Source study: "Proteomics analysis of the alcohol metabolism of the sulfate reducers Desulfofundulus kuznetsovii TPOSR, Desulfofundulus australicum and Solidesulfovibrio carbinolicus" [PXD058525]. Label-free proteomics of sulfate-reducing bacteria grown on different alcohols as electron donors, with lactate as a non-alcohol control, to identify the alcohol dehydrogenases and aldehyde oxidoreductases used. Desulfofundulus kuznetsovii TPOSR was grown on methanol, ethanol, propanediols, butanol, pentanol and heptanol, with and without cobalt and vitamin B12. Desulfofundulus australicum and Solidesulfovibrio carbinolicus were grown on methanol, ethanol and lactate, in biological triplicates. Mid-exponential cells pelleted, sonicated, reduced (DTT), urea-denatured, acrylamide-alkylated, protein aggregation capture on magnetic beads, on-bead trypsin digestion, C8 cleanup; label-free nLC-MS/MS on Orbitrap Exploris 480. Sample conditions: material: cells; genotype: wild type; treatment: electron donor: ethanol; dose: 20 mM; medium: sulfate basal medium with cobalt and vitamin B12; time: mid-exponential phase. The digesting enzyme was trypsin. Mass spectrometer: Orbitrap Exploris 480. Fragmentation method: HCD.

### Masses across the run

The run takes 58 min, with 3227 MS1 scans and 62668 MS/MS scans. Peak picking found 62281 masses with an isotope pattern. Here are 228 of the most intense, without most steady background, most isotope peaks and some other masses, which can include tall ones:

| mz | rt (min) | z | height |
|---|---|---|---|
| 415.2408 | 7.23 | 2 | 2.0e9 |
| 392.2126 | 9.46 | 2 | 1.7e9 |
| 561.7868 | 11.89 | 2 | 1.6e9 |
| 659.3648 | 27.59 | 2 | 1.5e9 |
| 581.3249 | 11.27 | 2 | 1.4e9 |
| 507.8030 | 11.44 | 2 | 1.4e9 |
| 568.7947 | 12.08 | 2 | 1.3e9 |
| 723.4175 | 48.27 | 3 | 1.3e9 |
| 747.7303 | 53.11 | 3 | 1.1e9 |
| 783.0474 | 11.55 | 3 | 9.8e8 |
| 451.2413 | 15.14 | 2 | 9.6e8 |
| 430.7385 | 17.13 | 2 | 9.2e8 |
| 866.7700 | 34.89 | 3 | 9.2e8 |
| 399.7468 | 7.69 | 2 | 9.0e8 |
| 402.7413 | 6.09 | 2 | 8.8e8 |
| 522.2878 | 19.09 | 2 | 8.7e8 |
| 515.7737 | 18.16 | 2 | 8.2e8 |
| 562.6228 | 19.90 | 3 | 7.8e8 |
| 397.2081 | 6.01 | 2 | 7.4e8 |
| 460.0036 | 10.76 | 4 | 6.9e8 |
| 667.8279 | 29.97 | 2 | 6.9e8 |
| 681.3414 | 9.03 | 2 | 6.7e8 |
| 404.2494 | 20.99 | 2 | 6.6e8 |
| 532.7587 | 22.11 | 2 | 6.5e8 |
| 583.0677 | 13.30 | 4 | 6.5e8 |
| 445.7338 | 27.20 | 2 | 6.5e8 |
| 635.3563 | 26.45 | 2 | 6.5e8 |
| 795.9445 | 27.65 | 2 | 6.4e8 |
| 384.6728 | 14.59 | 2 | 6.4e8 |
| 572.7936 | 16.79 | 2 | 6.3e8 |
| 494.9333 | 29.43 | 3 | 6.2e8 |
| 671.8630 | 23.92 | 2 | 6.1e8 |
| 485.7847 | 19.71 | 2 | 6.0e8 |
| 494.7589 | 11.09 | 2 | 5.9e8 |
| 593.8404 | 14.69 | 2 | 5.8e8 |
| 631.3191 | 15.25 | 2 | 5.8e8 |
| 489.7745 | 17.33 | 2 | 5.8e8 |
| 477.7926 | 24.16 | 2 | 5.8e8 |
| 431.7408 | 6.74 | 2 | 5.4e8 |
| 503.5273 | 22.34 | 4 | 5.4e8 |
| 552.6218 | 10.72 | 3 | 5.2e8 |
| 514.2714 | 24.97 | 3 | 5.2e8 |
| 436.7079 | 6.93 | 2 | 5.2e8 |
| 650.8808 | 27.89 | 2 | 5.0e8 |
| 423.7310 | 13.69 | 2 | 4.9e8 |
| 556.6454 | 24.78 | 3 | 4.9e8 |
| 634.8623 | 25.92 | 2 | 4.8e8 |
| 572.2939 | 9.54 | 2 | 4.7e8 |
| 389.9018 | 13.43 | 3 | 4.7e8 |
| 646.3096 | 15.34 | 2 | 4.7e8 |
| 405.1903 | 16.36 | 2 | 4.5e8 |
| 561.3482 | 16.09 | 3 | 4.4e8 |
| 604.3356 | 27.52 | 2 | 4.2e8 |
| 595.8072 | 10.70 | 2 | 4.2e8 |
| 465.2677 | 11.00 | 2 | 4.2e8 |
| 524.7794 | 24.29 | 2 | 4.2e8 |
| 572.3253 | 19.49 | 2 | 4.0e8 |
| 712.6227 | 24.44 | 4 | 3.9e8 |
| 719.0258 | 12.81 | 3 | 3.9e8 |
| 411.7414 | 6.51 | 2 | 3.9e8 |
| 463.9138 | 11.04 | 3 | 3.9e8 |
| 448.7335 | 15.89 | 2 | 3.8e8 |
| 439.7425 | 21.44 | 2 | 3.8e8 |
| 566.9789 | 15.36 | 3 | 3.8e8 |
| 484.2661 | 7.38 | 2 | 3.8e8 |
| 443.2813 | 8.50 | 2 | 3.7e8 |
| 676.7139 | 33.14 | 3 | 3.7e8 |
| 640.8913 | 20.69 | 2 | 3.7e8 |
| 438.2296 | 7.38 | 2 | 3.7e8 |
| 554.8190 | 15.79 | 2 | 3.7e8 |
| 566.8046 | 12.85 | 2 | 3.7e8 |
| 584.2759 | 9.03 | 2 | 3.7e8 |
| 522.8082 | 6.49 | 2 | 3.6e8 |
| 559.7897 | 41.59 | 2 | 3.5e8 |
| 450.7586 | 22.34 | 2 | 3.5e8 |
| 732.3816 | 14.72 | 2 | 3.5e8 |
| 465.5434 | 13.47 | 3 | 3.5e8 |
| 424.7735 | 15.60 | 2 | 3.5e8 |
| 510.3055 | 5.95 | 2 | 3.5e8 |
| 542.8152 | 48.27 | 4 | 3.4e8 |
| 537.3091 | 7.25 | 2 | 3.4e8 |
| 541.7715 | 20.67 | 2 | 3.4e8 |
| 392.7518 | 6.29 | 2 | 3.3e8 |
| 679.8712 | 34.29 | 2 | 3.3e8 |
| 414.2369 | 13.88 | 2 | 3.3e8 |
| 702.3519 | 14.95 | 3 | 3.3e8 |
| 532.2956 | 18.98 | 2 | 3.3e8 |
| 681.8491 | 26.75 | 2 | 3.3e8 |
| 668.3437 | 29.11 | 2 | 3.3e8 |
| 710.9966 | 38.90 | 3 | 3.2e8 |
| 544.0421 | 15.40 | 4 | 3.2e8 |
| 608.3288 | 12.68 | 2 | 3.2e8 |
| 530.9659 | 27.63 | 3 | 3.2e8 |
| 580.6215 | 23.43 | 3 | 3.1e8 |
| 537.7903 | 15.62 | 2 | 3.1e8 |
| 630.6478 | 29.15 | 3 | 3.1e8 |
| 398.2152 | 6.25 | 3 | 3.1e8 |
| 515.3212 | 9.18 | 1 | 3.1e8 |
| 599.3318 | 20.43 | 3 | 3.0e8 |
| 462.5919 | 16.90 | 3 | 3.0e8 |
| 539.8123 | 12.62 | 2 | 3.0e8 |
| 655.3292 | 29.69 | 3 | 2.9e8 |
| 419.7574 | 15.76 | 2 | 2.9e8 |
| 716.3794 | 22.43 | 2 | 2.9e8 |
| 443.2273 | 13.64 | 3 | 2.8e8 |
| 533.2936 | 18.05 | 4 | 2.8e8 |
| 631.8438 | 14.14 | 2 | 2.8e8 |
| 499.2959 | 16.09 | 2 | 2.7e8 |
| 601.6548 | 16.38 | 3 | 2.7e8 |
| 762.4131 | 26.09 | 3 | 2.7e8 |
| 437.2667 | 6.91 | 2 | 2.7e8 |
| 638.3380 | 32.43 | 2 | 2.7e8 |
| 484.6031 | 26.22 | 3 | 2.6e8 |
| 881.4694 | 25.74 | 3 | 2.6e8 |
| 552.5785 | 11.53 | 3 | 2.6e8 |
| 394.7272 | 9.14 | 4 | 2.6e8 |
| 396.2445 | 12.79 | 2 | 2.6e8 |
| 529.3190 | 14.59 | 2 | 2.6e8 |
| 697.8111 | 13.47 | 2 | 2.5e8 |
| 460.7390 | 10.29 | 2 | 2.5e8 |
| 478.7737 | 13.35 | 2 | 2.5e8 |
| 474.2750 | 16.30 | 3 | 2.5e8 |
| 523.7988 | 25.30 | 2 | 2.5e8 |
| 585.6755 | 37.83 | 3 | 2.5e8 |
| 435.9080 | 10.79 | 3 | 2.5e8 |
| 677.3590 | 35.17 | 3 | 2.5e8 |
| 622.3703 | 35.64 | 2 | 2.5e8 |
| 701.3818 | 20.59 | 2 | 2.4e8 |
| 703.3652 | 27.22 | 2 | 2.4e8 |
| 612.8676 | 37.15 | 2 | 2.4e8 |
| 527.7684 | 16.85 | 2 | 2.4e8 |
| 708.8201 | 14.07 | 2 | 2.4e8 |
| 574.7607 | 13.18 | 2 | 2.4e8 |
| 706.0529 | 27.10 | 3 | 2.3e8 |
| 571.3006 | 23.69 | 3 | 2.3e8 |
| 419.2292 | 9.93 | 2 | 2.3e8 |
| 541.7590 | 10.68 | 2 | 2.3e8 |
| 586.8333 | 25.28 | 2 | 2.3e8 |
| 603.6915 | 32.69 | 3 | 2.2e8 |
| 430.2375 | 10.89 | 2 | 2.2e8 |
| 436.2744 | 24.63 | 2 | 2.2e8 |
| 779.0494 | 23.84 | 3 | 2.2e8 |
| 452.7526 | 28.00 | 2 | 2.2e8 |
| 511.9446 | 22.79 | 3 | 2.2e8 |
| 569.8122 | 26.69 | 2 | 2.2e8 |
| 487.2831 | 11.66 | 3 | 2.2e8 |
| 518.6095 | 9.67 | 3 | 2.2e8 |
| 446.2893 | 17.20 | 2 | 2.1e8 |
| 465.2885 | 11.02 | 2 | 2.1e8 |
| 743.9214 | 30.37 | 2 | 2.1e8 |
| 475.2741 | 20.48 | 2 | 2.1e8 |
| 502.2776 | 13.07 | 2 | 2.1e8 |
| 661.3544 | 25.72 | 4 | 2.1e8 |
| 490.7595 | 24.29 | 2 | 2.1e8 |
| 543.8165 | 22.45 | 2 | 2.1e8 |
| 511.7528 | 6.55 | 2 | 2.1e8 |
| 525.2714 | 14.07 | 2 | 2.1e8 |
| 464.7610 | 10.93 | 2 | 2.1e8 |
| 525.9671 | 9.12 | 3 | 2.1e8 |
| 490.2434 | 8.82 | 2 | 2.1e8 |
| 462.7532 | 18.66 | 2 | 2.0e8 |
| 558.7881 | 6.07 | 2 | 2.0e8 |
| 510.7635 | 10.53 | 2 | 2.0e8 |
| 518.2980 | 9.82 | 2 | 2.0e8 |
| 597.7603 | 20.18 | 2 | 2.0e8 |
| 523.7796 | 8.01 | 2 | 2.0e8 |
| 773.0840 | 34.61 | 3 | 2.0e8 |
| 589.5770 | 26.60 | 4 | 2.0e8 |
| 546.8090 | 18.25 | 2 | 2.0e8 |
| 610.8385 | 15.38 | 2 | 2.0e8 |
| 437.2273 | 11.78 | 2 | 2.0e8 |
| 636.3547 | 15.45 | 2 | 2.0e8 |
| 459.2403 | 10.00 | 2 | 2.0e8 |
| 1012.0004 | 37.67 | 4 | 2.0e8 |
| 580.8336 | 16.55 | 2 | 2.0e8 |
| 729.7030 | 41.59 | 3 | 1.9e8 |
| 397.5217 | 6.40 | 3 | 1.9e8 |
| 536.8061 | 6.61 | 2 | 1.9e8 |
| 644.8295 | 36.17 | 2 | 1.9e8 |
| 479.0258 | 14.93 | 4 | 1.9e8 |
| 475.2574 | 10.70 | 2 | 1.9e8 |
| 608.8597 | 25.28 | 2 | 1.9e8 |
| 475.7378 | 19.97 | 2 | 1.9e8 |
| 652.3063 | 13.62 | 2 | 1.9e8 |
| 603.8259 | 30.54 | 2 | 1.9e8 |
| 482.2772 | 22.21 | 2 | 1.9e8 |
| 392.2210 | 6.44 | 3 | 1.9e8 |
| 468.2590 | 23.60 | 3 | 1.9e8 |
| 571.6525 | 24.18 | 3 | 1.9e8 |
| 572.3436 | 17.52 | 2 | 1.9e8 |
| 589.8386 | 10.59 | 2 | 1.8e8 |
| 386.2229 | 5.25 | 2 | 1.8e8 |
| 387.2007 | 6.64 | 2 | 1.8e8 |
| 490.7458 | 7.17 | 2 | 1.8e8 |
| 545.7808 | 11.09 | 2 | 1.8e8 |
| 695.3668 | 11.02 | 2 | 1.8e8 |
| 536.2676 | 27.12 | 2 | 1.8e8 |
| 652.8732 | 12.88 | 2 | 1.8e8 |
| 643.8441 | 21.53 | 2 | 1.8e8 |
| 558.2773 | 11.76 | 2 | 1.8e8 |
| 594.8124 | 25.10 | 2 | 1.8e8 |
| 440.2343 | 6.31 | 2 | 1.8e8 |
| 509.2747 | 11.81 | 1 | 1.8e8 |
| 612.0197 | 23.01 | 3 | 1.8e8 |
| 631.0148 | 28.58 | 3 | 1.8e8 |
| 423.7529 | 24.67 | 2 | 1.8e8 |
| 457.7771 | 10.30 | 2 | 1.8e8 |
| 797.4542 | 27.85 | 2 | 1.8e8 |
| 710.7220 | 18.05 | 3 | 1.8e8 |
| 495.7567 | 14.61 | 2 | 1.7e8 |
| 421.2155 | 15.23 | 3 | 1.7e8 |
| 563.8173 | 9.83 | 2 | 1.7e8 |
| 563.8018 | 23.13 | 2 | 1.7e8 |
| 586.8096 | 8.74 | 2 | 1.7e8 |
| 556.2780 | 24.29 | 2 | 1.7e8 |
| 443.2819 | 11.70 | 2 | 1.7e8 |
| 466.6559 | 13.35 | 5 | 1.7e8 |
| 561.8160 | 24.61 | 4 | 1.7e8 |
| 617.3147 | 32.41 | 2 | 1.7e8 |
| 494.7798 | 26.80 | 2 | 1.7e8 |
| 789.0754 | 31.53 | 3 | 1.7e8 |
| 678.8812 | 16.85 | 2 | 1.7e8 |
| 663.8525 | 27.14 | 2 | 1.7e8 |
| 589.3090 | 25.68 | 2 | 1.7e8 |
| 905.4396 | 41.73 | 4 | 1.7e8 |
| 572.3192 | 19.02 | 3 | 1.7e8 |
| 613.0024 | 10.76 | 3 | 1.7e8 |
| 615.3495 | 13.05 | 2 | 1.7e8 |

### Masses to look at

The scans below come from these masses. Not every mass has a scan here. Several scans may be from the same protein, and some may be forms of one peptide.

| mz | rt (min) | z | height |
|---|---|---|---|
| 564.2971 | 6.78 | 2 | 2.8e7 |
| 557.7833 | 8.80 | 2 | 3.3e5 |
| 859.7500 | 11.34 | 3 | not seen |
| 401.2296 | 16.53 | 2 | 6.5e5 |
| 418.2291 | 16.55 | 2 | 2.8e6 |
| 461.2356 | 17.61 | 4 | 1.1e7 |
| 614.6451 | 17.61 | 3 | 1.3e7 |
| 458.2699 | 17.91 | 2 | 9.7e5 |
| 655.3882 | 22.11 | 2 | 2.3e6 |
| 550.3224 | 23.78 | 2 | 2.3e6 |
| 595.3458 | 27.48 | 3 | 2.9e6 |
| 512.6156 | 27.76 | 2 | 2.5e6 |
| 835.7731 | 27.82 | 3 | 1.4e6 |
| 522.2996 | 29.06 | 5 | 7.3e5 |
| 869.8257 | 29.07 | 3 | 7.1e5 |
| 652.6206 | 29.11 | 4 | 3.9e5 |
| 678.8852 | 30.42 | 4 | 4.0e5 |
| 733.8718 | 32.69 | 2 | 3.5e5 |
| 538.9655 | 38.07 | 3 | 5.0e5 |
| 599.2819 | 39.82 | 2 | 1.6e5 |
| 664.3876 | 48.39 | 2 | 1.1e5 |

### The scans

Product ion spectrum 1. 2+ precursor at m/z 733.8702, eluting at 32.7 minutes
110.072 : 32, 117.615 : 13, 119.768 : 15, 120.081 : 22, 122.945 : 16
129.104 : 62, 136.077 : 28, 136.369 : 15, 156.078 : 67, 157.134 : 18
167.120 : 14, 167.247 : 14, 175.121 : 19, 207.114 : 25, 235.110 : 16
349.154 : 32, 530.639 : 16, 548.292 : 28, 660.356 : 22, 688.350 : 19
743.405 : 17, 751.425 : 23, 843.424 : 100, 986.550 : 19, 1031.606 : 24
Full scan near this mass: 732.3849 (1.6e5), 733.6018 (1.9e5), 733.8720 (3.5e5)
Top candidate: SFNFKPMLFAGAH
ID confidence: weak
Fragment ions:
- 110.072: H immonium
- 120.081: F immonium
- 156.078: y1+
- 207.114: a2+
- 235.110: b2+
- 349.154: b3+
- 843.424: y8+

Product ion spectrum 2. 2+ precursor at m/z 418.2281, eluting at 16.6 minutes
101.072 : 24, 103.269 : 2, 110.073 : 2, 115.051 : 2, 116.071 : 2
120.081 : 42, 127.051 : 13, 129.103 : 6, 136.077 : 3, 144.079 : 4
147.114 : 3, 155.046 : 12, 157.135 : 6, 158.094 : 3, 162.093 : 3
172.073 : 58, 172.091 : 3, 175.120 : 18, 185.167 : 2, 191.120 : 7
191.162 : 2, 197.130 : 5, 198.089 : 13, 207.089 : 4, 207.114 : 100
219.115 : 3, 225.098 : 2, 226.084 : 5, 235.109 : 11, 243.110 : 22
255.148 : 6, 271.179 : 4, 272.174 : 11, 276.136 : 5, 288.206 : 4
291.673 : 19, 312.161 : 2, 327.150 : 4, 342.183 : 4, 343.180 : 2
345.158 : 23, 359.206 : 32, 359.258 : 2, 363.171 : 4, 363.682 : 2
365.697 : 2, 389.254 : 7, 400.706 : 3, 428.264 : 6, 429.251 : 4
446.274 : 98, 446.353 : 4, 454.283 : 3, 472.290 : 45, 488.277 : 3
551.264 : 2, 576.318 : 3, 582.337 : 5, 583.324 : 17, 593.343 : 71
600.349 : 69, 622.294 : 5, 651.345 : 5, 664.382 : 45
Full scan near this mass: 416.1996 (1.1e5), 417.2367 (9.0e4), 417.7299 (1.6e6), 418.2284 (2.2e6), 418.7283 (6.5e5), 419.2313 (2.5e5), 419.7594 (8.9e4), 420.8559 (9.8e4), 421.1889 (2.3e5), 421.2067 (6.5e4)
Top candidate: GNAFGTLR
ID confidence: very strong
Fragment ions:
- 120.081: F immonium
- 144.079: a2+
- 155.046: b2-NH3+
- 158.094: y1-NH3+
- 172.073: b2+
- 175.120: y1+
- 191.120: AF-CO internal
- 219.115: AF internal
- 225.098: b3-H2O+
- 226.084: b3-NH3+
- 243.110: b3+
- 271.179: y2-NH3+
- 276.136: AFG internal
- 288.206: y2+
- 389.254: y3+
- 428.264: y4-H2O+
- 429.251: y4-NH3+
- 446.274: y4+
- 576.318: y5-NH3+
- 593.343: y5+
- 664.382: y6+
Likely interfering peptide: SFQISPR, 2+, precursor 417.73. Ions: b2+ 235.109, y2+ 272.174, y3+ 359.206, b3+ 363.171, y4+ 472.290, y5+ 600.349

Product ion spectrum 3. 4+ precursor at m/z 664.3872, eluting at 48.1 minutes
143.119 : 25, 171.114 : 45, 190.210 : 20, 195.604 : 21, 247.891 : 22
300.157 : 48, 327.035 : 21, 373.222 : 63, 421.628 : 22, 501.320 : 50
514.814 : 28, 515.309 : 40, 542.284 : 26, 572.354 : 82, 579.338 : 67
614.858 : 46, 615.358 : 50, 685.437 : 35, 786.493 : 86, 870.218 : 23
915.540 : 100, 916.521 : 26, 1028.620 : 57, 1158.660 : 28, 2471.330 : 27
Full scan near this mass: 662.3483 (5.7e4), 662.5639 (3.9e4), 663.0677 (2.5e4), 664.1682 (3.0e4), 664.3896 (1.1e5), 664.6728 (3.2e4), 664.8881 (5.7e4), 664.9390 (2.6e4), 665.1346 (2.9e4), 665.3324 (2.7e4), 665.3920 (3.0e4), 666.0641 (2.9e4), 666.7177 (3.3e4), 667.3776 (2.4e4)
Top candidate: LGAPNTADIVFGIIMIGLILEATRR
ID confidence: weak
Fragment ions:
- 143.119: a2+
- 171.114: b2+
- 300.157: ADI internal
- 373.222: y6++
- 514.814: y9++
- 1028.620: y9+
- 1158.660: y21++

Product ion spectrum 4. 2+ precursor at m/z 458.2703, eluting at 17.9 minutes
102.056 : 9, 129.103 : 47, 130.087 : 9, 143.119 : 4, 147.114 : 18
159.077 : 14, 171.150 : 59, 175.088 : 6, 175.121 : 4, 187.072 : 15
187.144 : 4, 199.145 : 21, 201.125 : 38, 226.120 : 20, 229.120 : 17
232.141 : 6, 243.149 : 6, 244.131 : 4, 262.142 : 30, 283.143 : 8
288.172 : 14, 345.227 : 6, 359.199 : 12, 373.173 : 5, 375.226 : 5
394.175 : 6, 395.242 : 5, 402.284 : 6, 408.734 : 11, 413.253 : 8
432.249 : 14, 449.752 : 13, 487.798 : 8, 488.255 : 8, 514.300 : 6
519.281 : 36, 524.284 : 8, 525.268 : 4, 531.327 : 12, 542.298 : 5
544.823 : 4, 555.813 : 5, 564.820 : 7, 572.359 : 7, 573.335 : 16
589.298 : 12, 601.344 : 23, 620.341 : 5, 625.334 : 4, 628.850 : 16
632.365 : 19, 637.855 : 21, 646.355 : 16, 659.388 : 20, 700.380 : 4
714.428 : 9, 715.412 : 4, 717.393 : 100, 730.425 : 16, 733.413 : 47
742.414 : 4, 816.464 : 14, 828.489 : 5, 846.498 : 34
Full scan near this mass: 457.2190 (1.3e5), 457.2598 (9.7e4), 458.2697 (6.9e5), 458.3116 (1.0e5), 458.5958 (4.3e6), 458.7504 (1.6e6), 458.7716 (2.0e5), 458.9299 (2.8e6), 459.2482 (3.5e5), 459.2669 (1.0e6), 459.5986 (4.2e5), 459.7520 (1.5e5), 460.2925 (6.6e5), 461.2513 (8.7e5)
Top candidate: unidentified
Part of the spectrum fits: VEGNKLTLSGIDK, 3+, precursor 458.60. Ions: y1+ 147.114, b2+ 229.120, y2+ 262.142, y3+ 375.226, y4+ 432.249, y5+ 519.281, y6+ 632.365, y7+ 733.413, b7+ 742.414, y8+ 846.498

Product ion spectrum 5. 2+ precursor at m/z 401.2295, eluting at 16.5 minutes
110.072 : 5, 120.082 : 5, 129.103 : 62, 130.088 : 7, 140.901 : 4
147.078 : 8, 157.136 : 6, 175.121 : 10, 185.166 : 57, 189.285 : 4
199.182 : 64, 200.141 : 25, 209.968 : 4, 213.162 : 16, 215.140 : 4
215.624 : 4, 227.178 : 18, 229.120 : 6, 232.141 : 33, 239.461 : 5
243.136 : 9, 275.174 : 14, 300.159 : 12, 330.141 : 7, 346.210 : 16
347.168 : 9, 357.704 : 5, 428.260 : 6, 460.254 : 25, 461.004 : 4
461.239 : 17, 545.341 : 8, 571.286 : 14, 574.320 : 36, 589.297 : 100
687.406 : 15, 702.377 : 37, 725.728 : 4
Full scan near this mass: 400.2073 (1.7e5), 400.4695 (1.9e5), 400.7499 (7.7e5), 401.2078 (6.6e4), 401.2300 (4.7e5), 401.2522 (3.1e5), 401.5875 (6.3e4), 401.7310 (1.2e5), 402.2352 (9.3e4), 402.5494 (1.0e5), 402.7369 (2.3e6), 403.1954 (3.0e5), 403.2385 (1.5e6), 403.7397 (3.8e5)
Top candidate: VLELDGR
ID confidence: very strong
Fragment ions:
- 175.121: y1+
- 185.166: a2+
- 213.162: b2+
- 215.140: LE-CO internal
- 229.120: LD internal
- 232.141: y2+
- 243.136: LE internal
- 330.141: y3-NH3+
- 347.168: y3+
- 460.254: y4+
- 571.286: y5-H2O+
- 589.297: y5+
- 702.377: y6+

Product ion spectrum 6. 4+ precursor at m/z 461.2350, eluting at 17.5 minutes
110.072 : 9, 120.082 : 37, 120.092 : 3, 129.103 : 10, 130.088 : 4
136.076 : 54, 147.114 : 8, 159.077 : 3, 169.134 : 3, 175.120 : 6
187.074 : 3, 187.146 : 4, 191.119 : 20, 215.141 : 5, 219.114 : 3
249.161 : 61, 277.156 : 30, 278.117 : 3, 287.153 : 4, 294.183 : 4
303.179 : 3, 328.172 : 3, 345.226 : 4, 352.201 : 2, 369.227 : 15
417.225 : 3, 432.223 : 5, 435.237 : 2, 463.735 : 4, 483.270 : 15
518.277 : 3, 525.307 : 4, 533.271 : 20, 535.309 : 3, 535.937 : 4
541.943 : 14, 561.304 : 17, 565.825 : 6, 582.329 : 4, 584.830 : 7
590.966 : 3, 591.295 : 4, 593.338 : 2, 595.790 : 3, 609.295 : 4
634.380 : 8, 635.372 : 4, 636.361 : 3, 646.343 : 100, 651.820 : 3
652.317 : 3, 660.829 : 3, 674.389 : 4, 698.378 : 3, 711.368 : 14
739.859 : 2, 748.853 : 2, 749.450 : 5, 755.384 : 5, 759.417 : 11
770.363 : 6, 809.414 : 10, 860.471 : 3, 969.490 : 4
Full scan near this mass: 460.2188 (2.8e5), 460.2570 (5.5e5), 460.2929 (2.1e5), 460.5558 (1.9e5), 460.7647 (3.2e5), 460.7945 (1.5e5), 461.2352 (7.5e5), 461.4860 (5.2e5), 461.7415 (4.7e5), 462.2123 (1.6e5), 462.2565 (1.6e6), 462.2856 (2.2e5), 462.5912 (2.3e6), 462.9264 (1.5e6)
Top candidate: AFFRPPAEGVDHSHFK
ID confidence: very strong
Fragment ions:
- 110.072: H immonium
- 120.082: F immonium
- 129.103: y1-H2O+
- 130.088: y1-NH3+
- 147.114: y1+
- 191.119: a2+
- 219.114: b2+
- 277.156: y2-NH3+
- 294.183: y2+
- 328.172: y5++
- 463.735: y8++
- 518.277: y4+
- 541.943: y14+++
- 590.966: y15+++
- 591.295: y15+++ 13C
- 651.820: y12-H2O++
- 652.317: y12-NH3++
- 660.829: y12++
- 698.378: b6-H2O+
- 770.363: y6+

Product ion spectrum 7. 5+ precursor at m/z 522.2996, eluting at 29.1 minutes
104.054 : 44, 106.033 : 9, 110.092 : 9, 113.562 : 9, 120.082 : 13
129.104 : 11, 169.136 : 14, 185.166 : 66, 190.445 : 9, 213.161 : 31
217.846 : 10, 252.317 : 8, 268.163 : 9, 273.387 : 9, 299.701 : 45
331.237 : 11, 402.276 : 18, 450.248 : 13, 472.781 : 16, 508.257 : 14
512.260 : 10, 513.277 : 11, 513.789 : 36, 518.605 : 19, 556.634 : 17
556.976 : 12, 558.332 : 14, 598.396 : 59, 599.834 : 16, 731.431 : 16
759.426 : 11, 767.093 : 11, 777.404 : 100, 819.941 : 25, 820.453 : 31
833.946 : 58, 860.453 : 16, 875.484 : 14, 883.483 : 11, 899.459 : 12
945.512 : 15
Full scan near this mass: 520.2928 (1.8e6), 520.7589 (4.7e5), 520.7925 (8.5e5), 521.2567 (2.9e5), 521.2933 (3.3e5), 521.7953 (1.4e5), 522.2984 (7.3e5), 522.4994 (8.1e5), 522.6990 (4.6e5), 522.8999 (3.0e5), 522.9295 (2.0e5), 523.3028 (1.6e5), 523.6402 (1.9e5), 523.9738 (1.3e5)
Top candidate: LVPAEADKAFHRPYLGIMPVAALK
ID confidence: weak
Fragment ions:
- 104.054: M immonium
- 120.082: F immonium
- 129.104: y1-H2O+
- 185.166: a2+
- 213.161: b2+
- 299.701: y6++
- 331.237: y3+
- 402.276: y4+
- 513.277: b10-NH3++
- 598.396: y6+
- 883.483: b16++

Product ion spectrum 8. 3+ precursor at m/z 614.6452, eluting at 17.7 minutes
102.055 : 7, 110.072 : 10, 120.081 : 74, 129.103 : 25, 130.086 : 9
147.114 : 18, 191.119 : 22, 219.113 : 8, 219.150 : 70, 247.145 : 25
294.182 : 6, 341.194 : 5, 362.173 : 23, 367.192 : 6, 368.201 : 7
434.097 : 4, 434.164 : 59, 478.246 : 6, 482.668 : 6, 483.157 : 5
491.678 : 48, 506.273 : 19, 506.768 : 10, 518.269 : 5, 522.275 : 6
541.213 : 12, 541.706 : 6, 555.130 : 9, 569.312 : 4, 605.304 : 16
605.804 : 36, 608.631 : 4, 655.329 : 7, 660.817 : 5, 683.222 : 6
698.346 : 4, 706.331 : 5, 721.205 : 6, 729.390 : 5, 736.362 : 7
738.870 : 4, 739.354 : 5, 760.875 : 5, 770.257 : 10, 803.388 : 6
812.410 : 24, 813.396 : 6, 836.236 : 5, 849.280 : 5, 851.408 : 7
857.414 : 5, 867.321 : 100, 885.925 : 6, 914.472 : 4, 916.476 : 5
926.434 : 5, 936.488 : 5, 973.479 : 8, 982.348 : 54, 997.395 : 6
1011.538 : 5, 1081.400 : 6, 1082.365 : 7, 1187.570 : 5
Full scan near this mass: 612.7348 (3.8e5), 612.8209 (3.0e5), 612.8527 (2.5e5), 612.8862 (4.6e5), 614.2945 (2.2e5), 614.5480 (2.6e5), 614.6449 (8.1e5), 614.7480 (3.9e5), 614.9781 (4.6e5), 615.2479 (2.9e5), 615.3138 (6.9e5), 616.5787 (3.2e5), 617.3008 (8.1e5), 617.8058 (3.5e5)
The same neutral mass as scan 6, at another charge and at about the same time. The peaks in common include scan 6's b2+, y1+, y2+, y4+ and y12++.
Top candidate: AFFRPPAEGVDHSHFK
ID confidence: very strong
Fragment ions:
- 102.055: E immonium
- 110.072: H immonium
- 120.081: F immonium
- 129.103: y1-H2O+
- 130.086: y1-NH3+
- 147.114: y1+
- 191.119: a2+
- 219.113: b2+
- 294.182: y2+
- 478.246: b9-H2O++
- 518.269: y4+
- 522.275: b4+
- 608.631: p-H2O+++
- 655.329: y5+
- 660.817: y12++
- 706.331: b13++
- 738.870: y13++
- 803.388: y14-H2O++
- 812.410: y14++
- 851.408: y7-H2O+
- 885.925: y15++
- 916.476: b8+
- 926.434: y8+
- 973.479: b9+
- 1187.570: b11+

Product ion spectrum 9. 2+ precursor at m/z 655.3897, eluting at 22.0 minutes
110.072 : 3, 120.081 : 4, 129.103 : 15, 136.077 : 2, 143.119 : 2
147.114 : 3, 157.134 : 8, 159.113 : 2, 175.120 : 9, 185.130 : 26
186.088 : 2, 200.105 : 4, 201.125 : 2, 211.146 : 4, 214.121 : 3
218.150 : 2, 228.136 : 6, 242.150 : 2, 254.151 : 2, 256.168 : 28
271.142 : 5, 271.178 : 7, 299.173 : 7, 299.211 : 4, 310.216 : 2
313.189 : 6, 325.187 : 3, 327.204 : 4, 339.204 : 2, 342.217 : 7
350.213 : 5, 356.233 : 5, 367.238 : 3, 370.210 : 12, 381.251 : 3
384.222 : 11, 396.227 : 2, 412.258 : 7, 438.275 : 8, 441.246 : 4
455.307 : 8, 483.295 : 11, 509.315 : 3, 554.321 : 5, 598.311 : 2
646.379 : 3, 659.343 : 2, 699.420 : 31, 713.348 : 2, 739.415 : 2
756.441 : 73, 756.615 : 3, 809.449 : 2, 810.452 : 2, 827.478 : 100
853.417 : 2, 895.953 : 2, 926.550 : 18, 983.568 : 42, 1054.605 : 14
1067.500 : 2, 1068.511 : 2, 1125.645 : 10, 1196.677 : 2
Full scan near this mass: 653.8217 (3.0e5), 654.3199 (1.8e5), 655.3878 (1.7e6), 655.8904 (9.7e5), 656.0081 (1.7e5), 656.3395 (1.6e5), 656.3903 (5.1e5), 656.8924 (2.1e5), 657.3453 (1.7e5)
Top candidate: LAAAGVAGPGSLAVR
ID confidence: very strong
Fragment ions:
- 157.134: a2+
- 175.120: y1+
- 185.130: b2+
- 200.105: AAG internal
- 201.125: SL internal
- 214.121: AAA internal
- 228.136: AGV internal
- 256.168: b3+
- 271.142: AAAG internal
- 299.173: AAGV internal
- 299.211: a4+
- 325.187: VAGP internal
- 327.204: b4+
- 350.213: y7++
- 356.233: a5+
- 370.210: y8-NH3++
- 384.222: b5+
- 483.295: b6+
- 554.321: y13-H2O++
- 646.379: p-H2O++
- 699.420: y7+
- 739.415: y8-NH3+
- 756.441: y8+
- 810.452: y9-NH3+
- 827.478: y9+
- 926.550: y10+
- 983.568: y11+
- 1054.605: y12+
- 1125.645: y13+
- 1196.677: y14+

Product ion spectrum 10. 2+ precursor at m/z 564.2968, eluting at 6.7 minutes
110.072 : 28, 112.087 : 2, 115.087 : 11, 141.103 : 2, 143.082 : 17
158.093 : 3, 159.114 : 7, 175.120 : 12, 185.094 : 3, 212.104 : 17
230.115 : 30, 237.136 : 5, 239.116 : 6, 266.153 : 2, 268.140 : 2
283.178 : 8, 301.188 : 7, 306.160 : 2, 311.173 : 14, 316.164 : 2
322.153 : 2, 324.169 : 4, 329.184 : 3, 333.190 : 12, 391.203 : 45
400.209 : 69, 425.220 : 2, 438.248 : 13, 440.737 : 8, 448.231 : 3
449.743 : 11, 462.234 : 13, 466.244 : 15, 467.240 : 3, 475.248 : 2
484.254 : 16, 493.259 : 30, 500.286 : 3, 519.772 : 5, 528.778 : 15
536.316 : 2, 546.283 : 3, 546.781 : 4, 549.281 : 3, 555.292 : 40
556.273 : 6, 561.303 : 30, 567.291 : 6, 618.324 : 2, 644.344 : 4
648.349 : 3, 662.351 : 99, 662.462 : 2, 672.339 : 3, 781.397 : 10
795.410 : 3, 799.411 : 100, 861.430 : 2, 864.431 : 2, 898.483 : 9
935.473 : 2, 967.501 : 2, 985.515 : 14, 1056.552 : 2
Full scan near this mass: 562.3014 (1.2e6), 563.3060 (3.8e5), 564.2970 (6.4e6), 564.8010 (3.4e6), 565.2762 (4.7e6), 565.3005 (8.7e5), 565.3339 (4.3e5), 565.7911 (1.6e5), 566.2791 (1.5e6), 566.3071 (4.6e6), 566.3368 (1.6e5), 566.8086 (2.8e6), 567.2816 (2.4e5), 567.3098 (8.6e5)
Top candidate: AASVHTVESAR
ID confidence: very strong
Fragment ions:
- 110.072: H immonium
- 112.087: R-NH3 immonium
- 115.087: a2+
- 143.082: b2+
- 158.093: y1-NH3+
- 175.120: y1+
- 212.104: b3-H2O+
- 230.115: b3+
- 237.136: VH internal
- 239.116: HT internal
- 301.188: a4+
- 306.160: SVH-H2O internal
- 311.173: b4-H2O+
- 316.164: y3-NH3+
- 324.169: SVH internal
- 329.184: b4+
- 333.190: y3+
- 391.203: y7-H2O++
- 400.209: y7++
- 425.220: SVHT internal
- 438.248: a5+
- 440.737: y8-H2O++
- 448.231: b5-H2O+
- 449.743: y8++
- 462.234: y4+
- 466.244: b5+
- 484.254: y9-H2O++
- 493.259: y9++
- 519.772: y10-H2O++
- 528.778: y10++
- 549.281: b6-H2O+
- 555.292: p-H2O++
- 561.303: y5+
- 567.291: b6+
- 644.344: y6-H2O+
- 648.349: b7-H2O+
- 662.351: y6+
- 781.397: y7-H2O+
- 795.410: b8+
- 799.411: y7+
- 864.431: b9-H2O+
- 898.483: y8+
- 935.473: b10-H2O+
- 967.501: y9-H2O+
- 985.515: y9+
- 1056.552: y10+

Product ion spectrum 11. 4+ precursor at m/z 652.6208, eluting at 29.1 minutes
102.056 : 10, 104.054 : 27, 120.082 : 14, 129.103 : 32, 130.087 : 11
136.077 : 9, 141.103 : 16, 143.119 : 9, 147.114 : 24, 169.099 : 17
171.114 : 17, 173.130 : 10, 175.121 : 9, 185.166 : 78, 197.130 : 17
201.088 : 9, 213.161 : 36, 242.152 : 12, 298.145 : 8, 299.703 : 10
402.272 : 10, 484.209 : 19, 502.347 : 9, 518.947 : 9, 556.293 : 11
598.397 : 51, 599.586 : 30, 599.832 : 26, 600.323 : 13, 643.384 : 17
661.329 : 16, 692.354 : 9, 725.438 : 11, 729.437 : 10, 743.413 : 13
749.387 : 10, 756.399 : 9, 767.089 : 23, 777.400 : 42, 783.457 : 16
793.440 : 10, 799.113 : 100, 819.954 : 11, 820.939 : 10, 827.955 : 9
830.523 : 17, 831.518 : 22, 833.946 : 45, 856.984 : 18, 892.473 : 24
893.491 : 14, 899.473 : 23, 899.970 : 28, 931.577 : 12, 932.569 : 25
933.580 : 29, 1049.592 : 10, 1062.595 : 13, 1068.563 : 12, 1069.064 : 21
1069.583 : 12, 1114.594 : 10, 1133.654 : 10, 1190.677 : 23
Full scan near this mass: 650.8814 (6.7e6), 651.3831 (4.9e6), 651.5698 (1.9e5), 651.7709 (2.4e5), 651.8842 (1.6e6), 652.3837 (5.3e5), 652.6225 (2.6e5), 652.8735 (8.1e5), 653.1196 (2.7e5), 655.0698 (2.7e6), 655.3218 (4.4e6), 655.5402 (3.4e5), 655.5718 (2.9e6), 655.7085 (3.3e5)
Top candidate: LVPAEADKAFHRPYLGIMPVAALK
ID confidence: strong
Fragment ions:
- 102.056: E immonium
- 104.054: M immonium
- 120.082: F immonium
- 129.103: y1-H2O+
- 130.087: y1-NH3+
- 136.077: Y immonium
- 147.114: y1+
- 185.166: a2+
- 213.161: b2+
- 242.152: VAA internal
- 299.703: y6++
- 402.272: y4+
- 484.209: PAEAD internal
- 598.397: y6+
- 599.586: y22++++
- 599.832: y22++++ 13C
- 729.437: y7+
- 783.457: y14++
- 799.113: y22+++
- 856.984: y15++
- 1049.592: y19++

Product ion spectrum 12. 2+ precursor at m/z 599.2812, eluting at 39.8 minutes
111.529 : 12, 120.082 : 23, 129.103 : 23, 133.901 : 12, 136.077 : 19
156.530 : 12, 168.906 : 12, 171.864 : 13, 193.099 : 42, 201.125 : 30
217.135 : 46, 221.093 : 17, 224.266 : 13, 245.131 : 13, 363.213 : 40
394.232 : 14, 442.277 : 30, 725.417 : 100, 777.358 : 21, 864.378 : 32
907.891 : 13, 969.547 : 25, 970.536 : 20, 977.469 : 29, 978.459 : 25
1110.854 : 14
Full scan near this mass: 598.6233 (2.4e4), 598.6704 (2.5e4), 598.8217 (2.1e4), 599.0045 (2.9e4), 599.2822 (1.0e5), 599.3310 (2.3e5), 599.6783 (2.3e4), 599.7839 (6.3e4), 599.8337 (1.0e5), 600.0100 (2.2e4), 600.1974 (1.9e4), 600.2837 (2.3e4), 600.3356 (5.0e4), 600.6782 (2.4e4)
Top candidate: YGVDVSMDSPK
ID confidence: very weak
Fragment ions:
- 129.103: y1-H2O+
- 136.077: Y immonium
- 193.099: a2+
- 221.093: b2+
- 977.469: y9+

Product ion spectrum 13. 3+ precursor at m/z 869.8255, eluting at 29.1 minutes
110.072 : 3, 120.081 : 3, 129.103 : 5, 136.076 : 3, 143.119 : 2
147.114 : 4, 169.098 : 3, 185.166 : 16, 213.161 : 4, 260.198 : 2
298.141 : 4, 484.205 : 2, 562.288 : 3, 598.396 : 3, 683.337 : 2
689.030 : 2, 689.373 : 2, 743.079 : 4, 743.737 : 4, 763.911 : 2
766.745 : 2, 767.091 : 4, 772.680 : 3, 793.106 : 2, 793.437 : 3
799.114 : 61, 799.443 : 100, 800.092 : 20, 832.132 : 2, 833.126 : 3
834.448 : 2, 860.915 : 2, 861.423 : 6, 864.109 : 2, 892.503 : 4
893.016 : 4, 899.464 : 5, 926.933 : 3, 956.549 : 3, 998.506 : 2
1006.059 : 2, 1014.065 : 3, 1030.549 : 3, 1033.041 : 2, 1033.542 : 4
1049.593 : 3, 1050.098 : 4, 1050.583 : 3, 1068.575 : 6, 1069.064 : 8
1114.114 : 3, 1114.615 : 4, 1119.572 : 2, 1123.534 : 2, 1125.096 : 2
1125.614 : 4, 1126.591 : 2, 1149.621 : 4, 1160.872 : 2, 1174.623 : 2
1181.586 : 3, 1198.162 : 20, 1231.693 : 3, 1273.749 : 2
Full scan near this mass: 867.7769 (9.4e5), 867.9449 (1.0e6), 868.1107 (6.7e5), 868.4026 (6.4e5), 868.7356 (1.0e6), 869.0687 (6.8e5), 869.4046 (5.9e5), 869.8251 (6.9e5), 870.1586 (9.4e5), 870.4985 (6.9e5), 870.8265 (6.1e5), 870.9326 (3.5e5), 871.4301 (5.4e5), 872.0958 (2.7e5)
Same neutral mass as scan 11, in a different charge state and at about the same time. Shared peaks include that scan's b2+, y1+, y6+ and y19++.
Top candidate: LVPAEADKAFHRPYLGIMPVAALK
ID confidence: strong
Fragment ions:
- 110.072: H immonium
- 120.081: F immonium
- 129.103: y1-H2O+
- 136.076: Y immonium
- 147.114: y1+
- 185.166: a2+
- 213.161: b2+
- 260.198: y2+
- 298.141: PAE internal
- 484.205: PAEAD internal
- 598.396: y6+
- 832.132: y23+++
- 892.503: y16++
- 956.549: y17++
- 1014.065: y18++
- 1049.593: y19++
- 1050.098: y19++ 13C
- 1114.114: y20++
- 1114.615: y20++ 13C
- 1149.621: y21++
- 1174.623: b22++
- 1198.162: y22++

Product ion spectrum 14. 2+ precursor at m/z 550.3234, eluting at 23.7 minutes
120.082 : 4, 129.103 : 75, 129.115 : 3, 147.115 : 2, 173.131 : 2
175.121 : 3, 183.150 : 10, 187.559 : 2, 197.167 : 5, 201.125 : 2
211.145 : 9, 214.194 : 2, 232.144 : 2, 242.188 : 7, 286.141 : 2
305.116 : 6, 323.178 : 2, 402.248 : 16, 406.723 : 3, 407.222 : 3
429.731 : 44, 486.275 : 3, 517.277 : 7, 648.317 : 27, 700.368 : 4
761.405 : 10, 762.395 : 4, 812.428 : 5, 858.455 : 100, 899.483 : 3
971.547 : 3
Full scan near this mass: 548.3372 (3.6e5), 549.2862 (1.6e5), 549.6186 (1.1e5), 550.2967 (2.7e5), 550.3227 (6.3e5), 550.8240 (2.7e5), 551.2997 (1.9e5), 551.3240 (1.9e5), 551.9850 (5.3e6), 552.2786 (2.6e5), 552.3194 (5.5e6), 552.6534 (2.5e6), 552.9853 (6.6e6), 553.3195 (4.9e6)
Top candidate: KIPLMDGIGR
ID confidence: very strong
Fragment ions:
- 129.115: R immonium
- 175.121: y1+
- 183.150: IP-CO internal
- 211.145: IP internal
- 214.194: a2+
- 232.144: y2+
- 242.188: b2+
- 286.141: DGI internal
- 402.248: y4+
- 429.731: y8++
- 486.275: y9++
- 517.277: y5+
- 648.317: y6+
- 761.405: y7+
- 858.455: y8+
- 971.547: y9+

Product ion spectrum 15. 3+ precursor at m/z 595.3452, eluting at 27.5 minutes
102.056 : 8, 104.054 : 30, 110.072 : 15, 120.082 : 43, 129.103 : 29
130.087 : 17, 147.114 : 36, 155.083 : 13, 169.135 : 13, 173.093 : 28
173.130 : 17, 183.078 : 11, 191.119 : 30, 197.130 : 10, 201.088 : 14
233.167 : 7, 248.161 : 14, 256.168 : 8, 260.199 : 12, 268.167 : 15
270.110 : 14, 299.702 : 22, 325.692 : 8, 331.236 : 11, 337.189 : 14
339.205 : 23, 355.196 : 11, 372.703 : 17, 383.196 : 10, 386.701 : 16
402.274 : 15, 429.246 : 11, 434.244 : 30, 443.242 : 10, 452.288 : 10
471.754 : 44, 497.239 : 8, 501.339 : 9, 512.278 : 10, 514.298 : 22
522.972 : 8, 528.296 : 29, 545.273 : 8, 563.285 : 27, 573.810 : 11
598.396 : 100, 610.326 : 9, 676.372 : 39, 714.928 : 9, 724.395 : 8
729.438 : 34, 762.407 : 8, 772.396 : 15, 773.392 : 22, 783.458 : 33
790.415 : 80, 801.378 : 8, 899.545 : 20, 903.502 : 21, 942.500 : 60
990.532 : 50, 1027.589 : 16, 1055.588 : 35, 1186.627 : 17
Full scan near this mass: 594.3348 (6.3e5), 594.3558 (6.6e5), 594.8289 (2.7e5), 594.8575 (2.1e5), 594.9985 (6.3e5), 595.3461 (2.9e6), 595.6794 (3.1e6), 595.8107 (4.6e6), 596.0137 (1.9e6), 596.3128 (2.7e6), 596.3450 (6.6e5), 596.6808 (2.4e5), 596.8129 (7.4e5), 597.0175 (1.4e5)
Compared with scan 11, this peptide measures about 823.44 Da lighter. The peaks in common include that scan's y1+, y4+, y6+, y6++, y7+ and y14++.
Top candidate: AFHRPYLGIMPVAALK
ID confidence: very strong
Fragment ions:
- 104.054: M immonium
- 110.072: H immonium
- 120.082: F immonium
- 129.103: y1-H2O+
- 130.087: y1-NH3+
- 147.114: y1+
- 169.135: PV-CO internal
- 191.119: a2+
- 197.130: PV internal
- 256.168: AAL internal
- 260.199: y2+
- 268.167: PVA internal
- 299.702: y6++
- 331.236: y3+
- 339.205: PVAA internal
- 386.701: b6++
- 402.274: y4+
- 443.242: b7++
- 452.288: PVAAL internal
- 471.754: b8++
- 501.339: y5+
- 512.278: b4+
- 528.296: b9++
- 598.396: y6+
- 714.928: y13++
- 729.438: y7+
- 772.396: b6+
- 783.458: y14++
- 899.545: y9+
- 942.500: b8+
- 1027.589: a9+
- 1055.588: b9+
- 1186.627: b10+
Likely interfering peptide: EASLNLEWTK, 2+, precursor 595.81. Ions: b2+ 201.088, y2+ 248.161, y3+ 434.244, y4+ 563.285, y5+ 676.372, y6+ 790.415, y7+ 903.502, y8+ 990.532

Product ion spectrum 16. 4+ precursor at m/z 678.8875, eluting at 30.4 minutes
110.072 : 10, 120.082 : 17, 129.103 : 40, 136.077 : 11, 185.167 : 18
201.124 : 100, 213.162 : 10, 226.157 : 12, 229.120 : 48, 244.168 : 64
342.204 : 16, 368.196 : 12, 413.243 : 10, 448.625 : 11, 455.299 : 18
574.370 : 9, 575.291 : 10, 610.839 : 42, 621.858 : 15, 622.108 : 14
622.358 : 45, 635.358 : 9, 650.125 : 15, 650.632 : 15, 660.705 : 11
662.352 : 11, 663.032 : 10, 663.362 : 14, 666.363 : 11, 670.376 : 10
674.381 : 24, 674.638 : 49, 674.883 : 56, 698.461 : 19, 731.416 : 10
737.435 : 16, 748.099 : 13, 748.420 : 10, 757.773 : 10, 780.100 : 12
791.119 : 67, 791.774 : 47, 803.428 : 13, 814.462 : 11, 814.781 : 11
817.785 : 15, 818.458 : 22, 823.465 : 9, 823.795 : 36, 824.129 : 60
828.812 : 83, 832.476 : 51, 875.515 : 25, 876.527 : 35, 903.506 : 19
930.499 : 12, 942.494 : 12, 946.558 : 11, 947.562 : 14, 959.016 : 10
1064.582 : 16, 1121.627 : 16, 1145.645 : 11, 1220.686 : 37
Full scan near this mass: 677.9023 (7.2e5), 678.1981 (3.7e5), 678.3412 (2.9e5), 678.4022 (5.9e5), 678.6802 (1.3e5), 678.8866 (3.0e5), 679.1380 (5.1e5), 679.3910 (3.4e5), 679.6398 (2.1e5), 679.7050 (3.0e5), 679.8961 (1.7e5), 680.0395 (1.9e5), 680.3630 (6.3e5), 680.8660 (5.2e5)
Top candidate: unidentified

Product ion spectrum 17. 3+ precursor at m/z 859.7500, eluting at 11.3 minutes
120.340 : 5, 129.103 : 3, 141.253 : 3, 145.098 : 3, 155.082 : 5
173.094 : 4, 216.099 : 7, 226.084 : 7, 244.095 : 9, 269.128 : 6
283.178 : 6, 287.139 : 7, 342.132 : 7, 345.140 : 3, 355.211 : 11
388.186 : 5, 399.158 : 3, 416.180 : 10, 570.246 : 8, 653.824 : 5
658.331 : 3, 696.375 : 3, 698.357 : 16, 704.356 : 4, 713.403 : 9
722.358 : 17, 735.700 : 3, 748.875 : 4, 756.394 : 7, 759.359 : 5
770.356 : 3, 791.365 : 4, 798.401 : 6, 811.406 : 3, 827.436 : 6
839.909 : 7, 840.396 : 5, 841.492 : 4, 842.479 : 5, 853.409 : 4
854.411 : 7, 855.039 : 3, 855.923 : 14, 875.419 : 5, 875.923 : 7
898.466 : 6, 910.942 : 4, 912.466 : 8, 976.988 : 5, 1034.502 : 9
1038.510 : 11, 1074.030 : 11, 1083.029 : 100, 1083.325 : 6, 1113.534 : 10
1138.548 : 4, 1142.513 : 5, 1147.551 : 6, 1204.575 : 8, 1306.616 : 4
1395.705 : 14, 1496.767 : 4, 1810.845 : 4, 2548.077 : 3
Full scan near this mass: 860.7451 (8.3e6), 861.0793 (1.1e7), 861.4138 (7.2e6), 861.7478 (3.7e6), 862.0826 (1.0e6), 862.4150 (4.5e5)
Top candidate: no peptide assigned

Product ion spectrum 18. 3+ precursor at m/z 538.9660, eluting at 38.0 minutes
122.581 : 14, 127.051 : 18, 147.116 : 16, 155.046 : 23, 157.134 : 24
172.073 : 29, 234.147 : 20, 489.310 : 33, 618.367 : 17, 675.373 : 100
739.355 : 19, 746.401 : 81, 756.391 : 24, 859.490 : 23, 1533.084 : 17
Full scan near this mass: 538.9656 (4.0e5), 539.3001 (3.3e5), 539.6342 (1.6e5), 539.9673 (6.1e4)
Top candidate: GNASEILALAGEAALSK
ID confidence: strong
Fragment ions:
- 147.116: y1+
- 155.046: b2-NH3+
- 172.073: b2+
- 234.147: y2+
- 489.310: y5+
- 675.373: y7+
- 739.355: b8-NH3+
- 746.401: y8+
- 756.391: b8+
- 859.490: y9+

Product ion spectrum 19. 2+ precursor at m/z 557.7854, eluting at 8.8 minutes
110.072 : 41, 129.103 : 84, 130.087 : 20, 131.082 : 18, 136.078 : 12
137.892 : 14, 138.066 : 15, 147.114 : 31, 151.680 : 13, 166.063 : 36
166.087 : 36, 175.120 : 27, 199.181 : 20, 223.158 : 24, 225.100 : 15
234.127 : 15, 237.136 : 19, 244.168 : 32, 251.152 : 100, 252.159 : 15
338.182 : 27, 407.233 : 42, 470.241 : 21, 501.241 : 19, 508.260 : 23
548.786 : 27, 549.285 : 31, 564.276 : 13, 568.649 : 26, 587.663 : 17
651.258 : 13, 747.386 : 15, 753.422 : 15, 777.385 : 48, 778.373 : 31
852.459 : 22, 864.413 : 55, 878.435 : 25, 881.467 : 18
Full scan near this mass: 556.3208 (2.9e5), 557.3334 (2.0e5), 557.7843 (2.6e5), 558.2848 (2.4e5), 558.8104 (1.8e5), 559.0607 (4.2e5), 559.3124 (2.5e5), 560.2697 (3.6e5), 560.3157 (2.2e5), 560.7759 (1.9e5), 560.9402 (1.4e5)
Top candidate: LHSPGDTPYK
ID confidence: strong
Fragment ions:
- 110.072: H immonium
- 129.103: y1-H2O+
- 130.087: y1-NH3+
- 136.078: Y immonium
- 147.114: y1+
- 223.158: a2+
- 251.152: b2+
- 338.182: b3+
- 407.233: y3+
- 501.241: y9++
- 548.786: p-H2O++
- 549.285: p-H2O++ 13C
- 777.385: y7+
- 864.413: y8+

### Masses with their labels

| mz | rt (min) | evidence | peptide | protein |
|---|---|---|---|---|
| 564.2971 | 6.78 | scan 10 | AASVHTVESAR | Cation:proton antiporter (A0A4P6HLM9) |
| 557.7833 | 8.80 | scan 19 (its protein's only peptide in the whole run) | LHSPGDTPYK | cheD (rests on one peptide) |
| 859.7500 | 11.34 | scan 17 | unknown | - |
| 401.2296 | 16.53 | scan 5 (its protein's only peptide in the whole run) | VLELDGR | diguanylate cyclase (A0A4V0YQH0) (rests on one peptide) |
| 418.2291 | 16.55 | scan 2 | GNAFGTLR | Uncharacterized protein (A0A4P6I0Q9) |
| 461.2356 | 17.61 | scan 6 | AFFRPPAEGVDHSHFK | Cation:proton antiporter (A0A4P6HLM9) |
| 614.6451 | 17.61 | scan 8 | AFFRPPAEGVDHSHFK | Cation:proton antiporter (A0A4P6HLM9) |
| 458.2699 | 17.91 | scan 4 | unknown | - |
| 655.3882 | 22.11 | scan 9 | LAAAGVAGPGSLAVR | thiM |
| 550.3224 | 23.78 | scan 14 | KIPLMDGIGR | Cation:proton antiporter (A0A4P6HLM9) |
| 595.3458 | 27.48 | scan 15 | AFHRPYLGIMPVAALK | Uncharacterized protein (A0A4P6I0Q9) |
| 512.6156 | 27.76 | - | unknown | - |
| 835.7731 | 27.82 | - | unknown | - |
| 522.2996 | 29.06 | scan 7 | LVPAEADKAFHRPYLGIMPVAALK (uncertain) | Uncharacterized protein (A0A4P6I0Q9), if the peptide is right |
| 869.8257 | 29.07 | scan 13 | LVPAEADKAFHRPYLGIMPVAALK | Uncharacterized protein (A0A4P6I0Q9) |
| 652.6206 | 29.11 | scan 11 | LVPAEADKAFHRPYLGIMPVAALK | Uncharacterized protein (A0A4P6I0Q9) |
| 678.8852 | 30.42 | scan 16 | unknown | - |
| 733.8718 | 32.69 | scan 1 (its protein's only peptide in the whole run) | SFNFKPMLFAGAH (uncertain) | Cytochrome C (A0A4P6HHI1), if the peptide is right (rests on one peptide) |
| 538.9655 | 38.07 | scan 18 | GNASEILALAGEAALSK | thiM |
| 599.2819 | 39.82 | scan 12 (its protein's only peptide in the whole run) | YGVDVSMDSPK (only a guess) | a variant or close relative of Elongation factor G (A0A1M6DGA6), if the peptide is right (rests on one peptide) |
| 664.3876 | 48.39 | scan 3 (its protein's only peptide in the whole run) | LGAPNTADIVFGIIMIGLILEATRR (uncertain) | TRAP transporter, 4TM/12TM fusion protein (A0A1M4UWI4), if the peptide is right (rests on one peptide) |

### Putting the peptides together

- Scans 2, 11, 13 and 15: 3 peptides of Uncharacterized protein (C3Y92_08860, A0A4P6I0Q9, Solidesulfovibrio carbinolicus). These scans cover residues 54-77 and 129-136 of its 215 residues. Scan 7 may belong here too.
- Scans 6, 8, 10 and 14: 3 peptides of Cation:proton antiporter (C3Y92_12770, A0A4P6HLM9, Solidesulfovibrio carbinolicus). These scans cover residues 2-12, 371-380 and 445-460 of its 497 residues.
- Scans 9 and 18: 2 peptides of Hydroxyethylthiazole kinase (thiM, A0A4P6HJC5, Solidesulfovibrio carbinolicus). These scans cover residues 123-139 and 231-245 of its 266 residues.